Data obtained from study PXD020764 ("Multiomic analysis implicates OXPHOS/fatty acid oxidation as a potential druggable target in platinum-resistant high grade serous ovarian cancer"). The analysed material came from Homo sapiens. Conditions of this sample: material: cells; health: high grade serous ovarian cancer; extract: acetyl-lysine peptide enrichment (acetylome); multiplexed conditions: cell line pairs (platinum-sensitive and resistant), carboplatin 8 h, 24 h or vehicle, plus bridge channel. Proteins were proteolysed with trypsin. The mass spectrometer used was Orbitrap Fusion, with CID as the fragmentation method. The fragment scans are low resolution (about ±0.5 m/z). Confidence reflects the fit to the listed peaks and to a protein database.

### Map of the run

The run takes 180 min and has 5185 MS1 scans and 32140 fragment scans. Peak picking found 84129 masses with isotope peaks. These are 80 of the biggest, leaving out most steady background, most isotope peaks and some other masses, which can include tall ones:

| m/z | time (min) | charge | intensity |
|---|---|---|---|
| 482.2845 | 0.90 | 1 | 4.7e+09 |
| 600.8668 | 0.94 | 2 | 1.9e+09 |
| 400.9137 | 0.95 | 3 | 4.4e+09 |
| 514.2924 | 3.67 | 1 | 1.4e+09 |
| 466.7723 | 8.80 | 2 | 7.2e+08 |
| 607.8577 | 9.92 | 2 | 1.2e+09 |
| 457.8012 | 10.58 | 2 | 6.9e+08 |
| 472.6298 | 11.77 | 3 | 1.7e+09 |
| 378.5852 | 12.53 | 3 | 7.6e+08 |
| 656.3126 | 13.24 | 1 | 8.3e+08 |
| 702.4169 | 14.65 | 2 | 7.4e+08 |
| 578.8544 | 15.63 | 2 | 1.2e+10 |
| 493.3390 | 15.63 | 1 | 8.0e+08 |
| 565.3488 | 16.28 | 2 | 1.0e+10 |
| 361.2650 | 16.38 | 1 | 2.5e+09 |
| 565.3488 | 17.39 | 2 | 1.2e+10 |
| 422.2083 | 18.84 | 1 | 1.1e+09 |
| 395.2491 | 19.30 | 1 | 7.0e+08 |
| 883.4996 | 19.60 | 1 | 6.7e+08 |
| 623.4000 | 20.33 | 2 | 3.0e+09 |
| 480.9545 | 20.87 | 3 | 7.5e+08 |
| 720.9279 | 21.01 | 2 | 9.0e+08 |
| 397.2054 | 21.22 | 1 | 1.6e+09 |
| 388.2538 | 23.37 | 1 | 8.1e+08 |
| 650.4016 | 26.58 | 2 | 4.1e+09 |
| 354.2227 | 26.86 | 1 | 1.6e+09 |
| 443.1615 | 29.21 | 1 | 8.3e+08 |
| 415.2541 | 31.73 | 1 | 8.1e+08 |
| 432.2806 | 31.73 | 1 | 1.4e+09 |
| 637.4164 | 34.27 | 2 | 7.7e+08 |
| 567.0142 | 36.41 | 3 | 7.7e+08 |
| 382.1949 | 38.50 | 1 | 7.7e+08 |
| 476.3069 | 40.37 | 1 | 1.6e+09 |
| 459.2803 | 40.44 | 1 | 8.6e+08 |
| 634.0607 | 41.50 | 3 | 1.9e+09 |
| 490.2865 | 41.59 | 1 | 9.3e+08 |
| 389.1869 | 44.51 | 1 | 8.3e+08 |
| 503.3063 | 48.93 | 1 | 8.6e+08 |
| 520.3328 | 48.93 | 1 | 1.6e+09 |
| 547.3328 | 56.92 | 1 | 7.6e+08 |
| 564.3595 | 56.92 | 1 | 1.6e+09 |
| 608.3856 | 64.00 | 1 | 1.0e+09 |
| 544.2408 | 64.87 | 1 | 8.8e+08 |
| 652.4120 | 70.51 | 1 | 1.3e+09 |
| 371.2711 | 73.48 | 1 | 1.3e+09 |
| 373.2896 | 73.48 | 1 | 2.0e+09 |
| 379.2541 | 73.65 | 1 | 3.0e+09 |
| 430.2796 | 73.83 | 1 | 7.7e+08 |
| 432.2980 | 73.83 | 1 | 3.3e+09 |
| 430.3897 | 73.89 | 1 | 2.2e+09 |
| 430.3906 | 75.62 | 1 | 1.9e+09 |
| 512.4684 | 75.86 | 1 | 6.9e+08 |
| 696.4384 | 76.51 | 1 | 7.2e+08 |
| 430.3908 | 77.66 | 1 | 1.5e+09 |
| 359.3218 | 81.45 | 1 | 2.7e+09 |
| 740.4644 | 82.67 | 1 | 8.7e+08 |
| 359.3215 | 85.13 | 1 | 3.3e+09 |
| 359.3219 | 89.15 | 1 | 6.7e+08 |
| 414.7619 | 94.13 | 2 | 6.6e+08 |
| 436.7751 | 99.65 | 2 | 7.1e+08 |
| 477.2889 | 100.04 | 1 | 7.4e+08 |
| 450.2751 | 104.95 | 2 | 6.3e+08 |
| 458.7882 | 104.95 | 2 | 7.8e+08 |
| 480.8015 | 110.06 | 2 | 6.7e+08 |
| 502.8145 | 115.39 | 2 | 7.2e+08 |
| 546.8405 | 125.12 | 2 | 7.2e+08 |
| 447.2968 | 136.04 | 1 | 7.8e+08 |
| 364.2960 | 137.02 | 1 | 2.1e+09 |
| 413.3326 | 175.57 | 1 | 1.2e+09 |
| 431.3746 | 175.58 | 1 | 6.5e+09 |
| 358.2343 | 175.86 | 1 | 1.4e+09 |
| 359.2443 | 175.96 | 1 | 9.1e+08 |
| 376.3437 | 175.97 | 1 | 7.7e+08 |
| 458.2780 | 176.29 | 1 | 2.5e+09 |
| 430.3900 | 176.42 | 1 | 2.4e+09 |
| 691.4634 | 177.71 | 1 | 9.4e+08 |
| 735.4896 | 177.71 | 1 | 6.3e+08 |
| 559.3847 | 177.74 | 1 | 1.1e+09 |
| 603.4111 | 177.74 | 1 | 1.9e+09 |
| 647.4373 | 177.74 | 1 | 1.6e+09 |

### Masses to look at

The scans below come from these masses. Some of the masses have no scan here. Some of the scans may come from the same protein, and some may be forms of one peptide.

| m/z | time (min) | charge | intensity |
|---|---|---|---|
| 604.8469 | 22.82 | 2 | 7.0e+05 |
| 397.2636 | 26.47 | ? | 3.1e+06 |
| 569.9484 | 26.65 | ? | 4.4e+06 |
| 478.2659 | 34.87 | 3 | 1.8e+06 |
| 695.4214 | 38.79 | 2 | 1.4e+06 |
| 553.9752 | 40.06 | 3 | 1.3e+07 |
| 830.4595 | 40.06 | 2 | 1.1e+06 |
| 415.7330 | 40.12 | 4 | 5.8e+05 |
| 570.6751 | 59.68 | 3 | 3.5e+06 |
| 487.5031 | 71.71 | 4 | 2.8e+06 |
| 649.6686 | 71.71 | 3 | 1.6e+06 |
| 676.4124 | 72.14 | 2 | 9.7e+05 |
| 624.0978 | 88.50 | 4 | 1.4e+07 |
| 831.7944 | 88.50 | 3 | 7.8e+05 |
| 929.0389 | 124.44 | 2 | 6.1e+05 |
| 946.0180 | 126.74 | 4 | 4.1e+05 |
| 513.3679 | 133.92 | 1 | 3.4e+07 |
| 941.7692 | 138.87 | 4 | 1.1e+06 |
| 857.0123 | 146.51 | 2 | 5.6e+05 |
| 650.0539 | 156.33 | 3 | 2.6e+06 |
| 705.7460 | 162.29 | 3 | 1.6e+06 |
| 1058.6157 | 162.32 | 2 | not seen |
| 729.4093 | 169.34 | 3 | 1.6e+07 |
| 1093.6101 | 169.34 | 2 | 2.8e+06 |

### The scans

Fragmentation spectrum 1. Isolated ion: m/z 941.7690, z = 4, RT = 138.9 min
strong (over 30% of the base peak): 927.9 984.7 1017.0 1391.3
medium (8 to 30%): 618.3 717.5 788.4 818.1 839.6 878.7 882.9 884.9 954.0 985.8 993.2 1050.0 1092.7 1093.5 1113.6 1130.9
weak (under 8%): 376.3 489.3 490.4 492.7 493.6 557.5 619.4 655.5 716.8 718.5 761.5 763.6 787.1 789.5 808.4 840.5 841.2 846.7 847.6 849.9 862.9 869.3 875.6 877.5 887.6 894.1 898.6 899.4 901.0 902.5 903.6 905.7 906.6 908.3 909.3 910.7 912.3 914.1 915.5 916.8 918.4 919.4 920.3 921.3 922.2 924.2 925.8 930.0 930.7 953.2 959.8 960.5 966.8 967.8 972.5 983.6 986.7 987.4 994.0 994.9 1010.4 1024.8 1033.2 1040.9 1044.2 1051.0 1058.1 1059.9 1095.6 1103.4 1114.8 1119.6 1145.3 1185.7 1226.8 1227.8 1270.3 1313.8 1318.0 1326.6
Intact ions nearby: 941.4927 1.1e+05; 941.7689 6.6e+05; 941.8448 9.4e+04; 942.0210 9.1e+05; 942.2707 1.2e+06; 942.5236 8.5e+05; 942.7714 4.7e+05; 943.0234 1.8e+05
Labelled peaks: 376.3 [y1], 489.3 [y2], 618.3 [y3], 717.5 [y4], 788.4 [y5], 887.6 [y6], 984.7 [y7], 1113.6 [y8], 1226.8 [y9], 1044.2 [y16^2], 1391.3 [y23^2], 983.6 [b7], 839.6 [b14^2], 818.1 [b20^3], 1017.0 [b26^3], 1092.7 [b28^3], 927.9 [y23^3 or b23^3], 954.0 [b16^2 or b24-H2O^3], 993.2 [b17-H2O^2 or b25^3], 490.4 [y2 iso1], 619.4 [y3 iso1], 718.5 [y4 iso1], 789.5 [y5 iso1], 985.8 [y7 iso1], 1227.8 [y9 iso1]
Leading candidate: [+229.1629]-SVVLMSHLGRPDGVPMPDK[+42.0106]YSLEPVAVELK[+229.1629], 99%

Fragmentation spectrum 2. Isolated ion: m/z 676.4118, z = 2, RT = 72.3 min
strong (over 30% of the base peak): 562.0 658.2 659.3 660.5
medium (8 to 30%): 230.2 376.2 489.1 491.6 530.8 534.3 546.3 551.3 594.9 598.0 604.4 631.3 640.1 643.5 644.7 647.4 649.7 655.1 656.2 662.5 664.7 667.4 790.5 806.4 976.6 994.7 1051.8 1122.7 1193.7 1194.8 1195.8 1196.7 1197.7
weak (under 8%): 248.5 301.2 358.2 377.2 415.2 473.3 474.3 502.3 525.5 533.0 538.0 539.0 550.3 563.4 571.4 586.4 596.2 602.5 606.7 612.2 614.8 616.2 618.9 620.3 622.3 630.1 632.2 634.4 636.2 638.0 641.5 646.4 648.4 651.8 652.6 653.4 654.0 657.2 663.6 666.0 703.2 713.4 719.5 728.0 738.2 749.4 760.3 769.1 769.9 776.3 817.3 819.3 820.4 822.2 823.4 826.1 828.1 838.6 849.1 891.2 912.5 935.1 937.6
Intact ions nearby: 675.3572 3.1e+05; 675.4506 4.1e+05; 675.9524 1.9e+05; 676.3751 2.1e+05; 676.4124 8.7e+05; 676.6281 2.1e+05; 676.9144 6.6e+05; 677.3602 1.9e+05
Labelled peaks: 376.2 [y1], 546.3 [y2], 790.5 [y4], 937.6 [y5], 994.7 [y6], 301.2 [b1], 415.2 [b3], 806.4 [b6], 976.6 [b7], 660.5 [y3-NH3], 534.3 [a4], 647.4 [a5], 667.4 [prec-H2O^2], 377.2 [y1 iso1]
Leading candidate: [+229.1629]-AGGFLMK[+42.0106]K[+229.1629], 98%

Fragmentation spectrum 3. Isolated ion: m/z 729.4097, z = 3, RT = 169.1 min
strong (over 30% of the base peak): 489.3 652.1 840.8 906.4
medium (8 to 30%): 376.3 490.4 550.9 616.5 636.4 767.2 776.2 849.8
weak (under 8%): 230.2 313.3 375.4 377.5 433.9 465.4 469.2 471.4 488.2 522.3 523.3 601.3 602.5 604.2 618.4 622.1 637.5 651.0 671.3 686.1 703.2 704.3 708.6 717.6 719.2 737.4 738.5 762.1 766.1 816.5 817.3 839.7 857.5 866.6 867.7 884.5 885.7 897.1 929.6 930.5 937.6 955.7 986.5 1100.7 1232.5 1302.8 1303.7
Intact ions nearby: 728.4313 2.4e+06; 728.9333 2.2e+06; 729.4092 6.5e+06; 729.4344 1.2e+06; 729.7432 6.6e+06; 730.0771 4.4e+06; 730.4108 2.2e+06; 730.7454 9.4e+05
Labelled peaks: 376.3 [y1], 489.3 [y2], 636.4 [y3], 737.4 [y4], 884.5 [y5], 955.7 [y6], 816.5 [b5], 929.6 [b6], 550.9 [b9^2], 616.5 [b10^2], 652.1 [b11^2], 776.2 [b13^2], 849.8 [b14^2], 906.4 [b15^2], 866.6 [y5-H2O], 767.2 [b13-H2O^2], 840.8 [b14-H2O^2], 377.5 [y1 iso1], 490.4 [y2 iso1], 637.5 [y3 iso1], 738.5 [y4 iso1], 817.3 [b5 iso1], 867.7 [y5-H2O iso1], 885.7 [y5 iso1], 930.5 [b6 iso1]
Leading candidate: [+229.1629]-VNEMIIGGGMAFTFLK[+229.1629], 99%

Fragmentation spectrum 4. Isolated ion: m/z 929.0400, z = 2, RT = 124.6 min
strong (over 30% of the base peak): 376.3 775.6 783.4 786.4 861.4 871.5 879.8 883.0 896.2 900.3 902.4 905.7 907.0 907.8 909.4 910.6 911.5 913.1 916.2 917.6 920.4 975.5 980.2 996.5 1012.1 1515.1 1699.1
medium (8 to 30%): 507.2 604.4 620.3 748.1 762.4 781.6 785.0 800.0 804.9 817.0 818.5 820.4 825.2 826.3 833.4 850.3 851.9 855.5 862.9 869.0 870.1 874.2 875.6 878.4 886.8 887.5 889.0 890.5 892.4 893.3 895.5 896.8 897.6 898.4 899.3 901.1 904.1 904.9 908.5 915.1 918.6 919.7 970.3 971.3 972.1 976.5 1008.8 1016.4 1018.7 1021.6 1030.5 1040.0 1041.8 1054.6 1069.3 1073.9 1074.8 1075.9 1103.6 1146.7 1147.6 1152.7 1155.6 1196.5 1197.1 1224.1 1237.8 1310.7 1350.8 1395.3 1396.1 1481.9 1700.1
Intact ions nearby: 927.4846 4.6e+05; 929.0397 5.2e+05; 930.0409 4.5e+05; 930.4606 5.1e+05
Labelled peaks: 376.3 [y1], 507.2 [y2], 620.3 [y3], 783.4 [y4], 996.5 [y6], 1152.7 [y8], 1310.7 [y10], 604.4 [b4], 762.4 [b6], 861.4 [b7], 975.5 [b8], 1350.8 [b11], 1481.9 [b12], 976.5 [b8 iso1]
Leading candidate: [+229.1629]-LGFGTGVNVYLMK[+229.1629], 99%

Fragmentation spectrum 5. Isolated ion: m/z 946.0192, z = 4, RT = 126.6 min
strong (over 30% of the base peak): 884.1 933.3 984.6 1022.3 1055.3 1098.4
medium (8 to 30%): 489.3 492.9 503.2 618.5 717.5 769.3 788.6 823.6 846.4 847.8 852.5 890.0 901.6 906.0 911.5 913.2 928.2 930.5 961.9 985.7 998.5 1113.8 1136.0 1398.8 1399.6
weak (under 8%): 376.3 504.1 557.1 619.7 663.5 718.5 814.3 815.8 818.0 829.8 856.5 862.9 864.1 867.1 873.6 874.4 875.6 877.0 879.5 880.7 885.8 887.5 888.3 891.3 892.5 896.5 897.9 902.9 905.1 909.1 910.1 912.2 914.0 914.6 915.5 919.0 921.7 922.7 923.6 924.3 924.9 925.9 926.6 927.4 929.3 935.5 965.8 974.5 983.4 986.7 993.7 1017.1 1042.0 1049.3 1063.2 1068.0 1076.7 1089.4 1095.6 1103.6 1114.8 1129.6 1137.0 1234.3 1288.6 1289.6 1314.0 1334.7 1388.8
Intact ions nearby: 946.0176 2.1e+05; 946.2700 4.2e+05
Labelled peaks: 376.3 [y1], 489.3 [y2], 618.5 [y3], 717.5 [y4], 788.6 [y5], 984.6 [y7], 492.9 [y7^2], 1113.8 [y8], 1314.0 [y10], 928.2 [y23^3], 769.3 [b12^2], 847.8 [b14^2], 961.9 [b16^2], 852.5 [b21^3], 890.0 [b22^3], 1398.8 [b23^2], 933.3 [b23^3], 998.5 [b25^3], 1022.3 [b26^3], 1055.3 [b27^3], 1098.4 [b28^3], 1136.0 [b29^3], 718.5 [y4 iso1], 985.7 [y7 iso1], 1114.8 [y8 iso1]
Leading candidate: [+229.1629]-SVVLM[+15.9949]SHLGRPDGVPMPDK[+42.0106]YSLEPVAVELK[+229.1629] via the M+1 peak, 70%; [+229.1629]-SVVLMSHLGRPDGVPM[+15.9949]PDK[+42.0106]YSLEPVAVELK[+229.1629] via the M+1 peak, 20%; [+229.1629]-SVVLMSHLGRP[+15.9949]DGVPMPDK[+42.0106]YSLEPVAVELK[+229.1629] via the M+1 peak, 5%
The site of the modification is ambiguous.

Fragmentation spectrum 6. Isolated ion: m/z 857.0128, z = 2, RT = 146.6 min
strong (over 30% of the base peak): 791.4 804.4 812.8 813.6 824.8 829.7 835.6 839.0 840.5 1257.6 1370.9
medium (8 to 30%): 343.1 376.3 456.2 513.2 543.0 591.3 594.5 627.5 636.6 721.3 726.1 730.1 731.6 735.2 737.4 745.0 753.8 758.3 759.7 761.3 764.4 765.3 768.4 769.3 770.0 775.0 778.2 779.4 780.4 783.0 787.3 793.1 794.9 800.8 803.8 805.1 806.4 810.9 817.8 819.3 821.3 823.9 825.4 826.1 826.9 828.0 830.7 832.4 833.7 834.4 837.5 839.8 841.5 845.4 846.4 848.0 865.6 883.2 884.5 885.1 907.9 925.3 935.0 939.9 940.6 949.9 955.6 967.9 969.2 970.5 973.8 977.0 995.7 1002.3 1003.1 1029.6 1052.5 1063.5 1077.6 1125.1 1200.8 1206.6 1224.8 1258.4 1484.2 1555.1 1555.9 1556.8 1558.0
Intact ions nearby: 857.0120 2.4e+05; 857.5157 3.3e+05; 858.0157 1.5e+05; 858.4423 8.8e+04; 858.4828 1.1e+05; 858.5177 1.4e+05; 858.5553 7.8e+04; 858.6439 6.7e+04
Relative to scan 3, this peptide measures about 473.20 Da lighter. Shared peaks include scan 3's y1, y4, y5 and y6. Shifted by that mass: that scan's b5 to 343.1 (b1 here), b6 to 456.2 (b2 here).
Labelled peaks: 376.3 [y1], 737.4 [y4], 884.5 [y5], 955.6 [y6], 1200.8 [y9], 1257.6 [y10], 1370.9 [y11], 343.1 [b1], 456.2 [b2], 513.2 [b3], 627.5 [b5], 758.3 [b6], 829.7 [b7], 1077.6 [b9], 1206.6 [b10-H2O], 848.0 [prec-H2O^2], 830.7 [b7 iso1]
Leading candidate: [+229.1629]-IIGGGMAFTFLK[+229.1629], 99%

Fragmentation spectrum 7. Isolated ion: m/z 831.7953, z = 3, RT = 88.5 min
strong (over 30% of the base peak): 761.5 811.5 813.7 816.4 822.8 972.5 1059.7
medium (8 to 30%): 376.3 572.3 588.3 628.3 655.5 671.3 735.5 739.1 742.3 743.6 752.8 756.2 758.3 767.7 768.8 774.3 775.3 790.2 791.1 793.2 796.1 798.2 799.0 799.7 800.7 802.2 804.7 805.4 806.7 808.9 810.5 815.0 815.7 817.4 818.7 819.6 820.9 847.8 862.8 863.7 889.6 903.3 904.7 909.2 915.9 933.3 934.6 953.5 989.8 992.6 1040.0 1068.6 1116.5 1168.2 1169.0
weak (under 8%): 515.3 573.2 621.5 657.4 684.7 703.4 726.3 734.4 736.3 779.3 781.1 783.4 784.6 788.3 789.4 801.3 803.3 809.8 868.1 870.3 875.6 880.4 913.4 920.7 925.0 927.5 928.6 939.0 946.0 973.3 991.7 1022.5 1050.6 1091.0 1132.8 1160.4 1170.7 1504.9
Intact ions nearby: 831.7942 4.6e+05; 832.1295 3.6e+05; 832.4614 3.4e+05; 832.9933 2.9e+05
Labelled peaks: 376.3 [y1], 588.3 [y3], 816.4 [y5], 972.5 [y7], 671.3 [y10^2], 756.2 [y12^2], 868.1 [y14^2], 1040.0 [y17^2], 515.3 [b3], 628.3 [b4], 655.5 [b10^2], 761.5 [b12^2], 790.2 [b13^2], 953.5 [b16^2], 1059.7 [b18^2], 1068.6 [a8], 817.4 [y5 iso1], 973.3 [y7 iso1]
Leading candidate: [+229.1629]-SVVLMSHLGRPDGVPMPDK[+229.1629], 99%

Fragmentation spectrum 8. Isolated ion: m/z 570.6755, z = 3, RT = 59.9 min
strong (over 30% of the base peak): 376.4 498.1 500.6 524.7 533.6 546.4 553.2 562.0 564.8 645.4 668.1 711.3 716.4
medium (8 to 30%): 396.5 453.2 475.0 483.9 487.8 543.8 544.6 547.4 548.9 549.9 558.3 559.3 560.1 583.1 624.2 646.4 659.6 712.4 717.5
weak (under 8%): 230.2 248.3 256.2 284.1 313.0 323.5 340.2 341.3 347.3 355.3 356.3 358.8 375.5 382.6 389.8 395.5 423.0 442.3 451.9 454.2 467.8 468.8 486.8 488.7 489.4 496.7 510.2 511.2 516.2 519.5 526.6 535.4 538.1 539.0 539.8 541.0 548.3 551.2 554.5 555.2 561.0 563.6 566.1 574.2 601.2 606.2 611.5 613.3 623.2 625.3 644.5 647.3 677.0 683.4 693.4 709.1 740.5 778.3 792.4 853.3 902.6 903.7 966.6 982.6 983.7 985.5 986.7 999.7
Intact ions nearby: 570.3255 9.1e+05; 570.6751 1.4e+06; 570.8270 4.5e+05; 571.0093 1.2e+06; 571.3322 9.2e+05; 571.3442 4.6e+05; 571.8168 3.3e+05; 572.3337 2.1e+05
Labelled peaks: 376.4 [y1], 546.4 [y2], 645.4 [y3], 716.4 [y4], 902.6 [y5], 999.7 [y6], 500.6 [y6^2], 543.8 [y7^2], 624.2 [b4], 711.3 [b5], 498.1 [b7^2], 533.6 [b8^2], 583.1 [b9^2], 668.1 [b10^2], 564.8 [prec-H2O^3], 547.4 [y2 iso1], 625.3 [b4 iso1], 646.4 [y3 iso1], 717.5 [y4 iso1]
Leading candidate: [+229.1629]-GLSHSPWAVK[+42.0106]K[+229.1629], 99%

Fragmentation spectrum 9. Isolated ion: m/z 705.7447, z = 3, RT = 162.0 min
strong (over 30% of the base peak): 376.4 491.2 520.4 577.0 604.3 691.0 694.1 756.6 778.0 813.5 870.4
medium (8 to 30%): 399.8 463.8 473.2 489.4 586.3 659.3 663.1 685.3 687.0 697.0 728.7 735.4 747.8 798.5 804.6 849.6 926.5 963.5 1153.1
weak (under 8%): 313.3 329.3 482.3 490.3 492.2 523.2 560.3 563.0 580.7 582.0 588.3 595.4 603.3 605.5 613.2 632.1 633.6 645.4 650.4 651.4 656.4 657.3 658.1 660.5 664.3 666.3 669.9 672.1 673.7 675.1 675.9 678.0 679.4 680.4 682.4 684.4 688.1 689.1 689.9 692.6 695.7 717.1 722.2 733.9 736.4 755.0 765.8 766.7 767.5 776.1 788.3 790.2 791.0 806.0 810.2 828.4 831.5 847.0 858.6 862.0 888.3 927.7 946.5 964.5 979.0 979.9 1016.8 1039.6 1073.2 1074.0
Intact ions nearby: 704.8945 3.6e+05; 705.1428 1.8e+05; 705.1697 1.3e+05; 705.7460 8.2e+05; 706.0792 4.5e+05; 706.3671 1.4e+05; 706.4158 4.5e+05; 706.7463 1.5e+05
Labelled peaks: 376.4 [y1], 491.2 [y2], 604.3 [y3], 735.4 [y4], 963.5 [y6], 659.3 [y9^2], 329.3 [b1], 685.3 [b4], 798.5 [b5], 399.8 [b5^2], 926.5 [b6], 463.8 [b6^2], 1039.6 [b7], 520.4 [b7^2], 577.0 [b8^2], 691.0 [b10^2], 756.6 [b11^2], 870.4 [b13^2], 473.2 [y2-H2O], 586.3 [y3-H2O or y8-H2O^2], 747.8 [b11-H2O^2 or b11-NH3^2], 849.6 [y5 or y12-H2O^2], 492.2 [y2 iso1], 605.5 [y3 iso1], 927.7 [b6 iso1], 964.5 [y6 iso1]
Leading candidate: [+229.1629]-VADK[+42.0106]IQLINNMLDK[+229.1629], 99%

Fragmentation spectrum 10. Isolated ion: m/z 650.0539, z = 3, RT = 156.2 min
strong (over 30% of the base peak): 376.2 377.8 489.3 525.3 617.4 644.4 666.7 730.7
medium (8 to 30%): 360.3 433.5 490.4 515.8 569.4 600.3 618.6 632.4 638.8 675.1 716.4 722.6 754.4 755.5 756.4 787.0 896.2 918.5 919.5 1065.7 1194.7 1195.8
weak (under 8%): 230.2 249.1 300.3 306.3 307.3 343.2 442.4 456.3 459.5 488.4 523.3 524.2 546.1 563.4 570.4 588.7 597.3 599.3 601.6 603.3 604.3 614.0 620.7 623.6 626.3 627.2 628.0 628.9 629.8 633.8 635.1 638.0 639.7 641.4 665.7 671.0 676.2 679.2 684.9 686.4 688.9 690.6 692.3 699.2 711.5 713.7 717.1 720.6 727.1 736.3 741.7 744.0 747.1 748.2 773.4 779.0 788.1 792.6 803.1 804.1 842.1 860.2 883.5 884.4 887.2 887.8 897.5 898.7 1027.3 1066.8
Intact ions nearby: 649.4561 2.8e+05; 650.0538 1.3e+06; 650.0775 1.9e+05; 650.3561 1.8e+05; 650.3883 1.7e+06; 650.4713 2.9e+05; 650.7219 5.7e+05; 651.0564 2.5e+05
Labelled peaks: 376.2 [y1], 489.3 [y2], 617.4 [y3], 754.4 [y4], 377.8 [y4^2], 883.5 [y5], 515.8 [y6^2], 597.3 [y7^2], 343.2 [b1], 456.3 [b2], 569.4 [b3], 755.5 [b4], 918.5 [b5], 1065.7 [b6], 1194.7 [b7], 666.7 [b8^2], 730.7 [b9^2], 787.0 [b10^2], 600.3 [y3-NH3], 433.5 [y5-H2O^2], 644.4 [prec-H2O^3], 490.4 [y2 iso1], 570.4 [b3 iso1], 756.4 [b4 iso1], 884.4 [y5 iso1], 919.5 [b5 iso1], 1066.8 [b6 iso1]
Leading candidate: [+229.1629]-LILWYFEHQLK[+229.1629], 99%

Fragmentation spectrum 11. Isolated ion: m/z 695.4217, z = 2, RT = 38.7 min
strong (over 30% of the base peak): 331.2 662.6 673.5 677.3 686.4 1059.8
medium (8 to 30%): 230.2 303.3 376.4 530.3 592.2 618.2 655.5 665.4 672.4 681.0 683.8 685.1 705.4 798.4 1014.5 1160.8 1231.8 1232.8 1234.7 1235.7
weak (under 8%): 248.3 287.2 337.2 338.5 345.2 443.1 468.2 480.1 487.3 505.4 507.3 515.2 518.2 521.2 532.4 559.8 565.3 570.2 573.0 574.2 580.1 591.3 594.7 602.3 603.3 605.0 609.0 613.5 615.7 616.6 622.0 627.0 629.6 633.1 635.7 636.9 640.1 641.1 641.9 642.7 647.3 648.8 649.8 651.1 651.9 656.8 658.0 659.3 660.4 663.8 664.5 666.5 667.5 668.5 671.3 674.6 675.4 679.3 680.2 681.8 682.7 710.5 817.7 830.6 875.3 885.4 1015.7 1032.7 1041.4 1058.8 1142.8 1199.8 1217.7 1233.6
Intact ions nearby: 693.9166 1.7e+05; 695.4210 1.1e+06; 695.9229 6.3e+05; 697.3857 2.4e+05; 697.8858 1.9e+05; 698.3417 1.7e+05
Labelled peaks: 376.4 [y1], 592.2 [y3], 705.4 [y4], 1059.8 [y7], 530.3 [y7^2], 331.2 [b1], 515.2 [b3], 685.1 [b4], 798.4 [b5], 885.4 [b6], 1014.5 [b7], 303.3 [a1], 686.4 [prec-H2O^2]
Leading candidate: [+229.1629]-TPSK[+42.0106]LSEK[+229.1629], 99%

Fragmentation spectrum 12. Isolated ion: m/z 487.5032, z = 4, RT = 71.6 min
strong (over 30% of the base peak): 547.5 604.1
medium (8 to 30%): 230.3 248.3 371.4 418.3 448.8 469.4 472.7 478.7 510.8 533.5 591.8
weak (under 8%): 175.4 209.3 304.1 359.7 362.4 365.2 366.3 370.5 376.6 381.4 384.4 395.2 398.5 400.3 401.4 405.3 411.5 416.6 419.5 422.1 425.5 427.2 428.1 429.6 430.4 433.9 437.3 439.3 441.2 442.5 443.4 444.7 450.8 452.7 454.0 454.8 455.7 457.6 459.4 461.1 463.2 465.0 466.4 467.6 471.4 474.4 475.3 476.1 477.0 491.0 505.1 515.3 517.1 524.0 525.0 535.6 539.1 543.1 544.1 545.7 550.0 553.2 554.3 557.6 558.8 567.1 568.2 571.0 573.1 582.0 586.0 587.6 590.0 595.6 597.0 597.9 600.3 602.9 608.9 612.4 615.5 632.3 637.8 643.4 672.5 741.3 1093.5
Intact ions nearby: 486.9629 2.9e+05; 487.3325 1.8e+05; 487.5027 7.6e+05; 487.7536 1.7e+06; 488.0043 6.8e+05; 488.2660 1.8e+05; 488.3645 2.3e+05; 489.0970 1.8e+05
Labelled peaks: 418.3 [y3], 533.5 [y4], 741.3 [y6], 371.4 [y6^2], 550.0 [y9^2], 615.5 [y10^2], 425.5 [b5^2], 491.0 [b6^2], 1093.5 [b7], 547.5 [b7^2], 672.5 [b9^2], 448.8 [b9^3], 472.7 [b10^3], 510.8 [b11^3], 591.8 [b13^3], 604.1 [b8^2 or y5]
Leading candidate: [+229.1629]-RNAFMMLIHADQDR, 99%

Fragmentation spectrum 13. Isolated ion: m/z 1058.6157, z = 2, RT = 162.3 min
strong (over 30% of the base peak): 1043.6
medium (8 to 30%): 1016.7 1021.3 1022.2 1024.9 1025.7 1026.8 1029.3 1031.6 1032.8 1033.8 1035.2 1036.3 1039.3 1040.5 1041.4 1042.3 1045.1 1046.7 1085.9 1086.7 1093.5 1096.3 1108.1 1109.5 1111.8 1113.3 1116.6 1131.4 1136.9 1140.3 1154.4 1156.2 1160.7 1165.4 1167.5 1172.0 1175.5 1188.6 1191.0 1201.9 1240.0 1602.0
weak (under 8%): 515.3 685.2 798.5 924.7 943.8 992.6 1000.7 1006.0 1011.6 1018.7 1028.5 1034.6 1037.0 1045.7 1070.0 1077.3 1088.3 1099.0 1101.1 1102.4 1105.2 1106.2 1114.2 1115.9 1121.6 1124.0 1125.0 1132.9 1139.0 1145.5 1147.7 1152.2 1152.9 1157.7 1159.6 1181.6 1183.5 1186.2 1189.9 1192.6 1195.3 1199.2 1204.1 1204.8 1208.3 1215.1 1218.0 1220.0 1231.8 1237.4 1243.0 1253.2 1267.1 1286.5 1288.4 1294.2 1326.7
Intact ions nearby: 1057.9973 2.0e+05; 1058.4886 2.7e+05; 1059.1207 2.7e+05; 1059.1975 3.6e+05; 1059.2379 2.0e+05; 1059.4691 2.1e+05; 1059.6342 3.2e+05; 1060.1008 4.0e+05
Labelled peaks: nothing assigned
Leading candidate: no peptide assigned

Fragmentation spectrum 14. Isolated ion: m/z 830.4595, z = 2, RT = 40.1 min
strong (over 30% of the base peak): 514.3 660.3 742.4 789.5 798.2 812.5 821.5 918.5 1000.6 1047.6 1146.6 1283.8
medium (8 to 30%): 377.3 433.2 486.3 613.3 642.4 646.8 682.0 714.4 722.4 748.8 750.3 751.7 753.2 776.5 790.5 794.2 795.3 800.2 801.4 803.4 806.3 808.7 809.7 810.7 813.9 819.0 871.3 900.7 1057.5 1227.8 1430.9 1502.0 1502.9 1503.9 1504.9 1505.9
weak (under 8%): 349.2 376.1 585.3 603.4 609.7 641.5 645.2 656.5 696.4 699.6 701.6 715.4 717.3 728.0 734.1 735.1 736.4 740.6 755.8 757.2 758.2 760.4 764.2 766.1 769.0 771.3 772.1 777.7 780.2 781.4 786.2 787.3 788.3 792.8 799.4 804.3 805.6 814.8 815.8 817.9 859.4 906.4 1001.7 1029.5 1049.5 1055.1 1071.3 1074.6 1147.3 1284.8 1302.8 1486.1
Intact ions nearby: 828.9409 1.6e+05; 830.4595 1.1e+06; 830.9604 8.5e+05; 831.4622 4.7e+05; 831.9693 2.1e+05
Labelled peaks: 433.2 [y2], 603.4 [y3], 660.3 [y4], 789.5 [y5], 918.5 [y6], 1047.6 [y7], 1146.6 [y8], 1283.8 [y9], 377.3 [b1], 514.3 [b2], 613.3 [b3], 742.4 [b4], 1000.6 [b6], 1057.5 [b7], 1227.8 [b8], 349.2 [a1], 486.3 [a2], 714.4 [a4], 642.4 [y9^2 or y4-H2O], 821.5 [prec-H2O^2], 790.5 [y5 iso1], 1001.7 [b6 iso1], 1284.8 [y9 iso1]
Leading candidate: [+229.1629]-FHVEEEGK[+42.0106]GK[+229.1629], 99%

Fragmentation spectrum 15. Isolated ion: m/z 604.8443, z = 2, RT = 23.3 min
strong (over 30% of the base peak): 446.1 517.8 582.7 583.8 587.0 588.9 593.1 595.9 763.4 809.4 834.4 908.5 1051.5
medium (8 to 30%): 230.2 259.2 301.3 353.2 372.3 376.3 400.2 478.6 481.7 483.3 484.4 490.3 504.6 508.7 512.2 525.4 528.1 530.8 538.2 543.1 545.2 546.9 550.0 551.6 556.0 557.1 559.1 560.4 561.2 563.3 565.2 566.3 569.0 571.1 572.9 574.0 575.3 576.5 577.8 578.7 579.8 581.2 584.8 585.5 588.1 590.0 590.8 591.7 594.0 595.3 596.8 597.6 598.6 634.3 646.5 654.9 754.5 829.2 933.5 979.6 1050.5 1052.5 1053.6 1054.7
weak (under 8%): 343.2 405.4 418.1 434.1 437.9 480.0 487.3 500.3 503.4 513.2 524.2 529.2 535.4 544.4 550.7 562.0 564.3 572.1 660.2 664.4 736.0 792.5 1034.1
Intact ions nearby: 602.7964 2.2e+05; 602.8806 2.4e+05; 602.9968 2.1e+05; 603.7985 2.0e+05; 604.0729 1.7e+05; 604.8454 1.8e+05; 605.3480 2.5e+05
Labelled peaks: 446.1 [y4], 575.3 [y5], 646.5 [y6], 809.4 [y7], 405.4 [y7^2], 400.2 [b1], 563.3 [b2], 634.3 [b3], 763.4 [b4], 834.4 [b5], 933.5 [b6], 517.8 [b7^2], 792.5 [y7-NH3], 372.3 [a1], 535.4 [a2], 595.9 [prec-H2O^2], 564.3 [b2 iso1]
Leading candidate: [+229.1629]-K[+42.0106]YAEAVTR, 99%

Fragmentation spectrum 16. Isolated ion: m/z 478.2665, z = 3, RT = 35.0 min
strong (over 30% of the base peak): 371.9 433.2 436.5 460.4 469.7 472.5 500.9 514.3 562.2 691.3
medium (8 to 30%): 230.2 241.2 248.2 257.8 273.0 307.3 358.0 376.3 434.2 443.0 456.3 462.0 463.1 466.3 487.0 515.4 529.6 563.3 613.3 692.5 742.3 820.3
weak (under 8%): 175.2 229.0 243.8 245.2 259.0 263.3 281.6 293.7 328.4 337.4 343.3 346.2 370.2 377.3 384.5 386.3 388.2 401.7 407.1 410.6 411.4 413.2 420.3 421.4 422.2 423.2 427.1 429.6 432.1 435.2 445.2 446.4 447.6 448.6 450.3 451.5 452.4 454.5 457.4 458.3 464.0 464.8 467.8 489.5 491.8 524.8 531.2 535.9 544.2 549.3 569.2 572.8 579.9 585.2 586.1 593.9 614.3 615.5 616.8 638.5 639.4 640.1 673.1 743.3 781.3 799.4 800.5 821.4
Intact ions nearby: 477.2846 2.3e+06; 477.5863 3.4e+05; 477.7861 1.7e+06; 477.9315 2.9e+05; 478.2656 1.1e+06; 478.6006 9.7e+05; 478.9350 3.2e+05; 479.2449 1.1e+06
Relative to scan 14, this peptide measures about 227.13 Da lighter. Shared peaks include that scan's b2, b3, b4 and y2. Moved by the same mass: scan 14's y3 to 376.3 (y1 here), y5 to 562.2 (y3 here), y6 to 691.3 (y4 here), y7 to 820.3 (y5 here).
Labelled peaks: 376.3 [y1], 433.2 [y2], 562.2 [y3], 691.3 [y4], 820.3 [y5], 460.4 [y6^2], 514.3 [b2], 257.8 [b2^2], 613.3 [b3], 307.3 [b3^2], 742.3 [b4], 371.9 [b4^2], 436.5 [b5^2], 500.9 [b6^2], 529.6 [b7^2], 472.5 [prec-H2O^3], 434.2 [y2 iso1], 515.4 [b2 iso1], 563.3 [y3 iso1], 614.3 [b3 iso1], 692.5 [y4 iso1], 743.3 [b4 iso1], 821.4 [y5 iso1]
Leading candidate: [+229.1629]-FHVEEEGK[+229.1629], 99%

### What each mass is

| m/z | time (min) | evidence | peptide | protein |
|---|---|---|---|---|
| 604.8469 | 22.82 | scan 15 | [+229.1629]-K[+42.0106]YAEAVTR | PGK1 |
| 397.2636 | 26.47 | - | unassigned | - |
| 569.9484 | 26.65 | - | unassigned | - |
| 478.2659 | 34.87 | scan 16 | [+229.1629]-FHVEEEGK[+229.1629] | PGK1 (or a close relative) |
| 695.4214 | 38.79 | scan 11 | [+229.1629]-TPSK[+42.0106]LSEK[+229.1629] | PBK |
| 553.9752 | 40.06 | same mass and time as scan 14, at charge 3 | [+229.1629]-FHVEEEGK[+42.0106]GK[+229.1629] | PGK1 |
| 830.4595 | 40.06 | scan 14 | [+229.1629]-FHVEEEGK[+42.0106]GK[+229.1629] | PGK1 |
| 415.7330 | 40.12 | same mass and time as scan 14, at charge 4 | [+229.1629]-FHVEEEGK[+42.0106]GK[+229.1629] | PGK1 |
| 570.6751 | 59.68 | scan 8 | [+229.1629]-GLSHSPWAVK[+42.0106]K[+229.1629] | PBK |
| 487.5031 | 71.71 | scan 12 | [+229.1629]-RNAFMMLIHADQDR | COPB1 |
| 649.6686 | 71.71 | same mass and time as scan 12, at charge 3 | [+229.1629]-RNAFMMLIHADQDR | COPB1 |
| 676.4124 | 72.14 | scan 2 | [+229.1629]-AGGFLMK[+42.0106]K[+229.1629] | PGK1 |
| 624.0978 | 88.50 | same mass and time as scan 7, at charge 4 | [+229.1629]-SVVLMSHLGRPDGVPMPDK[+229.1629] | PGK1 |
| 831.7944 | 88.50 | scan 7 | [+229.1629]-SVVLMSHLGRPDGVPMPDK[+229.1629] | PGK1 |
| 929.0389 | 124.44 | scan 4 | [+229.1629]-LGFGTGVNVYLMK[+229.1629] | PBK |
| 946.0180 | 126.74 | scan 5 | [+229.1629]-SVVLM[+15.9949]SHLGRPDGVPMPDK[+42.0106]YSLEPVAVELK[+229.1629] via the M+1 peak (site uncertain) | PGK1 |
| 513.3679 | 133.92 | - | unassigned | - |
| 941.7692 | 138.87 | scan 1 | [+229.1629]-SVVLMSHLGRPDGVPMPDK[+42.0106]YSLEPVAVELK[+229.1629] | PGK1 |
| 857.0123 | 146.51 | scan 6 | [+229.1629]-IIGGGMAFTFLK[+229.1629] | PGK1 |
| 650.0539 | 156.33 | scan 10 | [+229.1629]-LILWYFEHQLK[+229.1629] | CEBPZ |
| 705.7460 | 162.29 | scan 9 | [+229.1629]-VADK[+42.0106]IQLINNMLDK[+229.1629] | PGK1 |
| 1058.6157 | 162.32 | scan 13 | unassigned | - |
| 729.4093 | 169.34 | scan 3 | [+229.1629]-VNEMIIGGGMAFTFLK[+229.1629] | PGK1 |
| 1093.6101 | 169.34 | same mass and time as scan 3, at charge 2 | [+229.1629]-VNEMIIGGGMAFTFLK[+229.1629] | PGK1 |

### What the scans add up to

- Scans 1, 2, 3, 5, 6, 7, 9, 14, 15 and 16: 9 peptides of Phosphoglycerate kinase 1 (PGK1, P00558). These scans cover residues 57-86, 124-133, 185-192, 217-246 and 323-330 of its 417 residues. 1 of the peptides could also come from a close relative.
- Scans 4, 8 and 11: 3 peptides of Lymphokine-activated killer T-cell-originated protein kinase (PBK, Q96KB5). These scans cover residues 9-16, 38-50 and 55-65 of its 322 residues.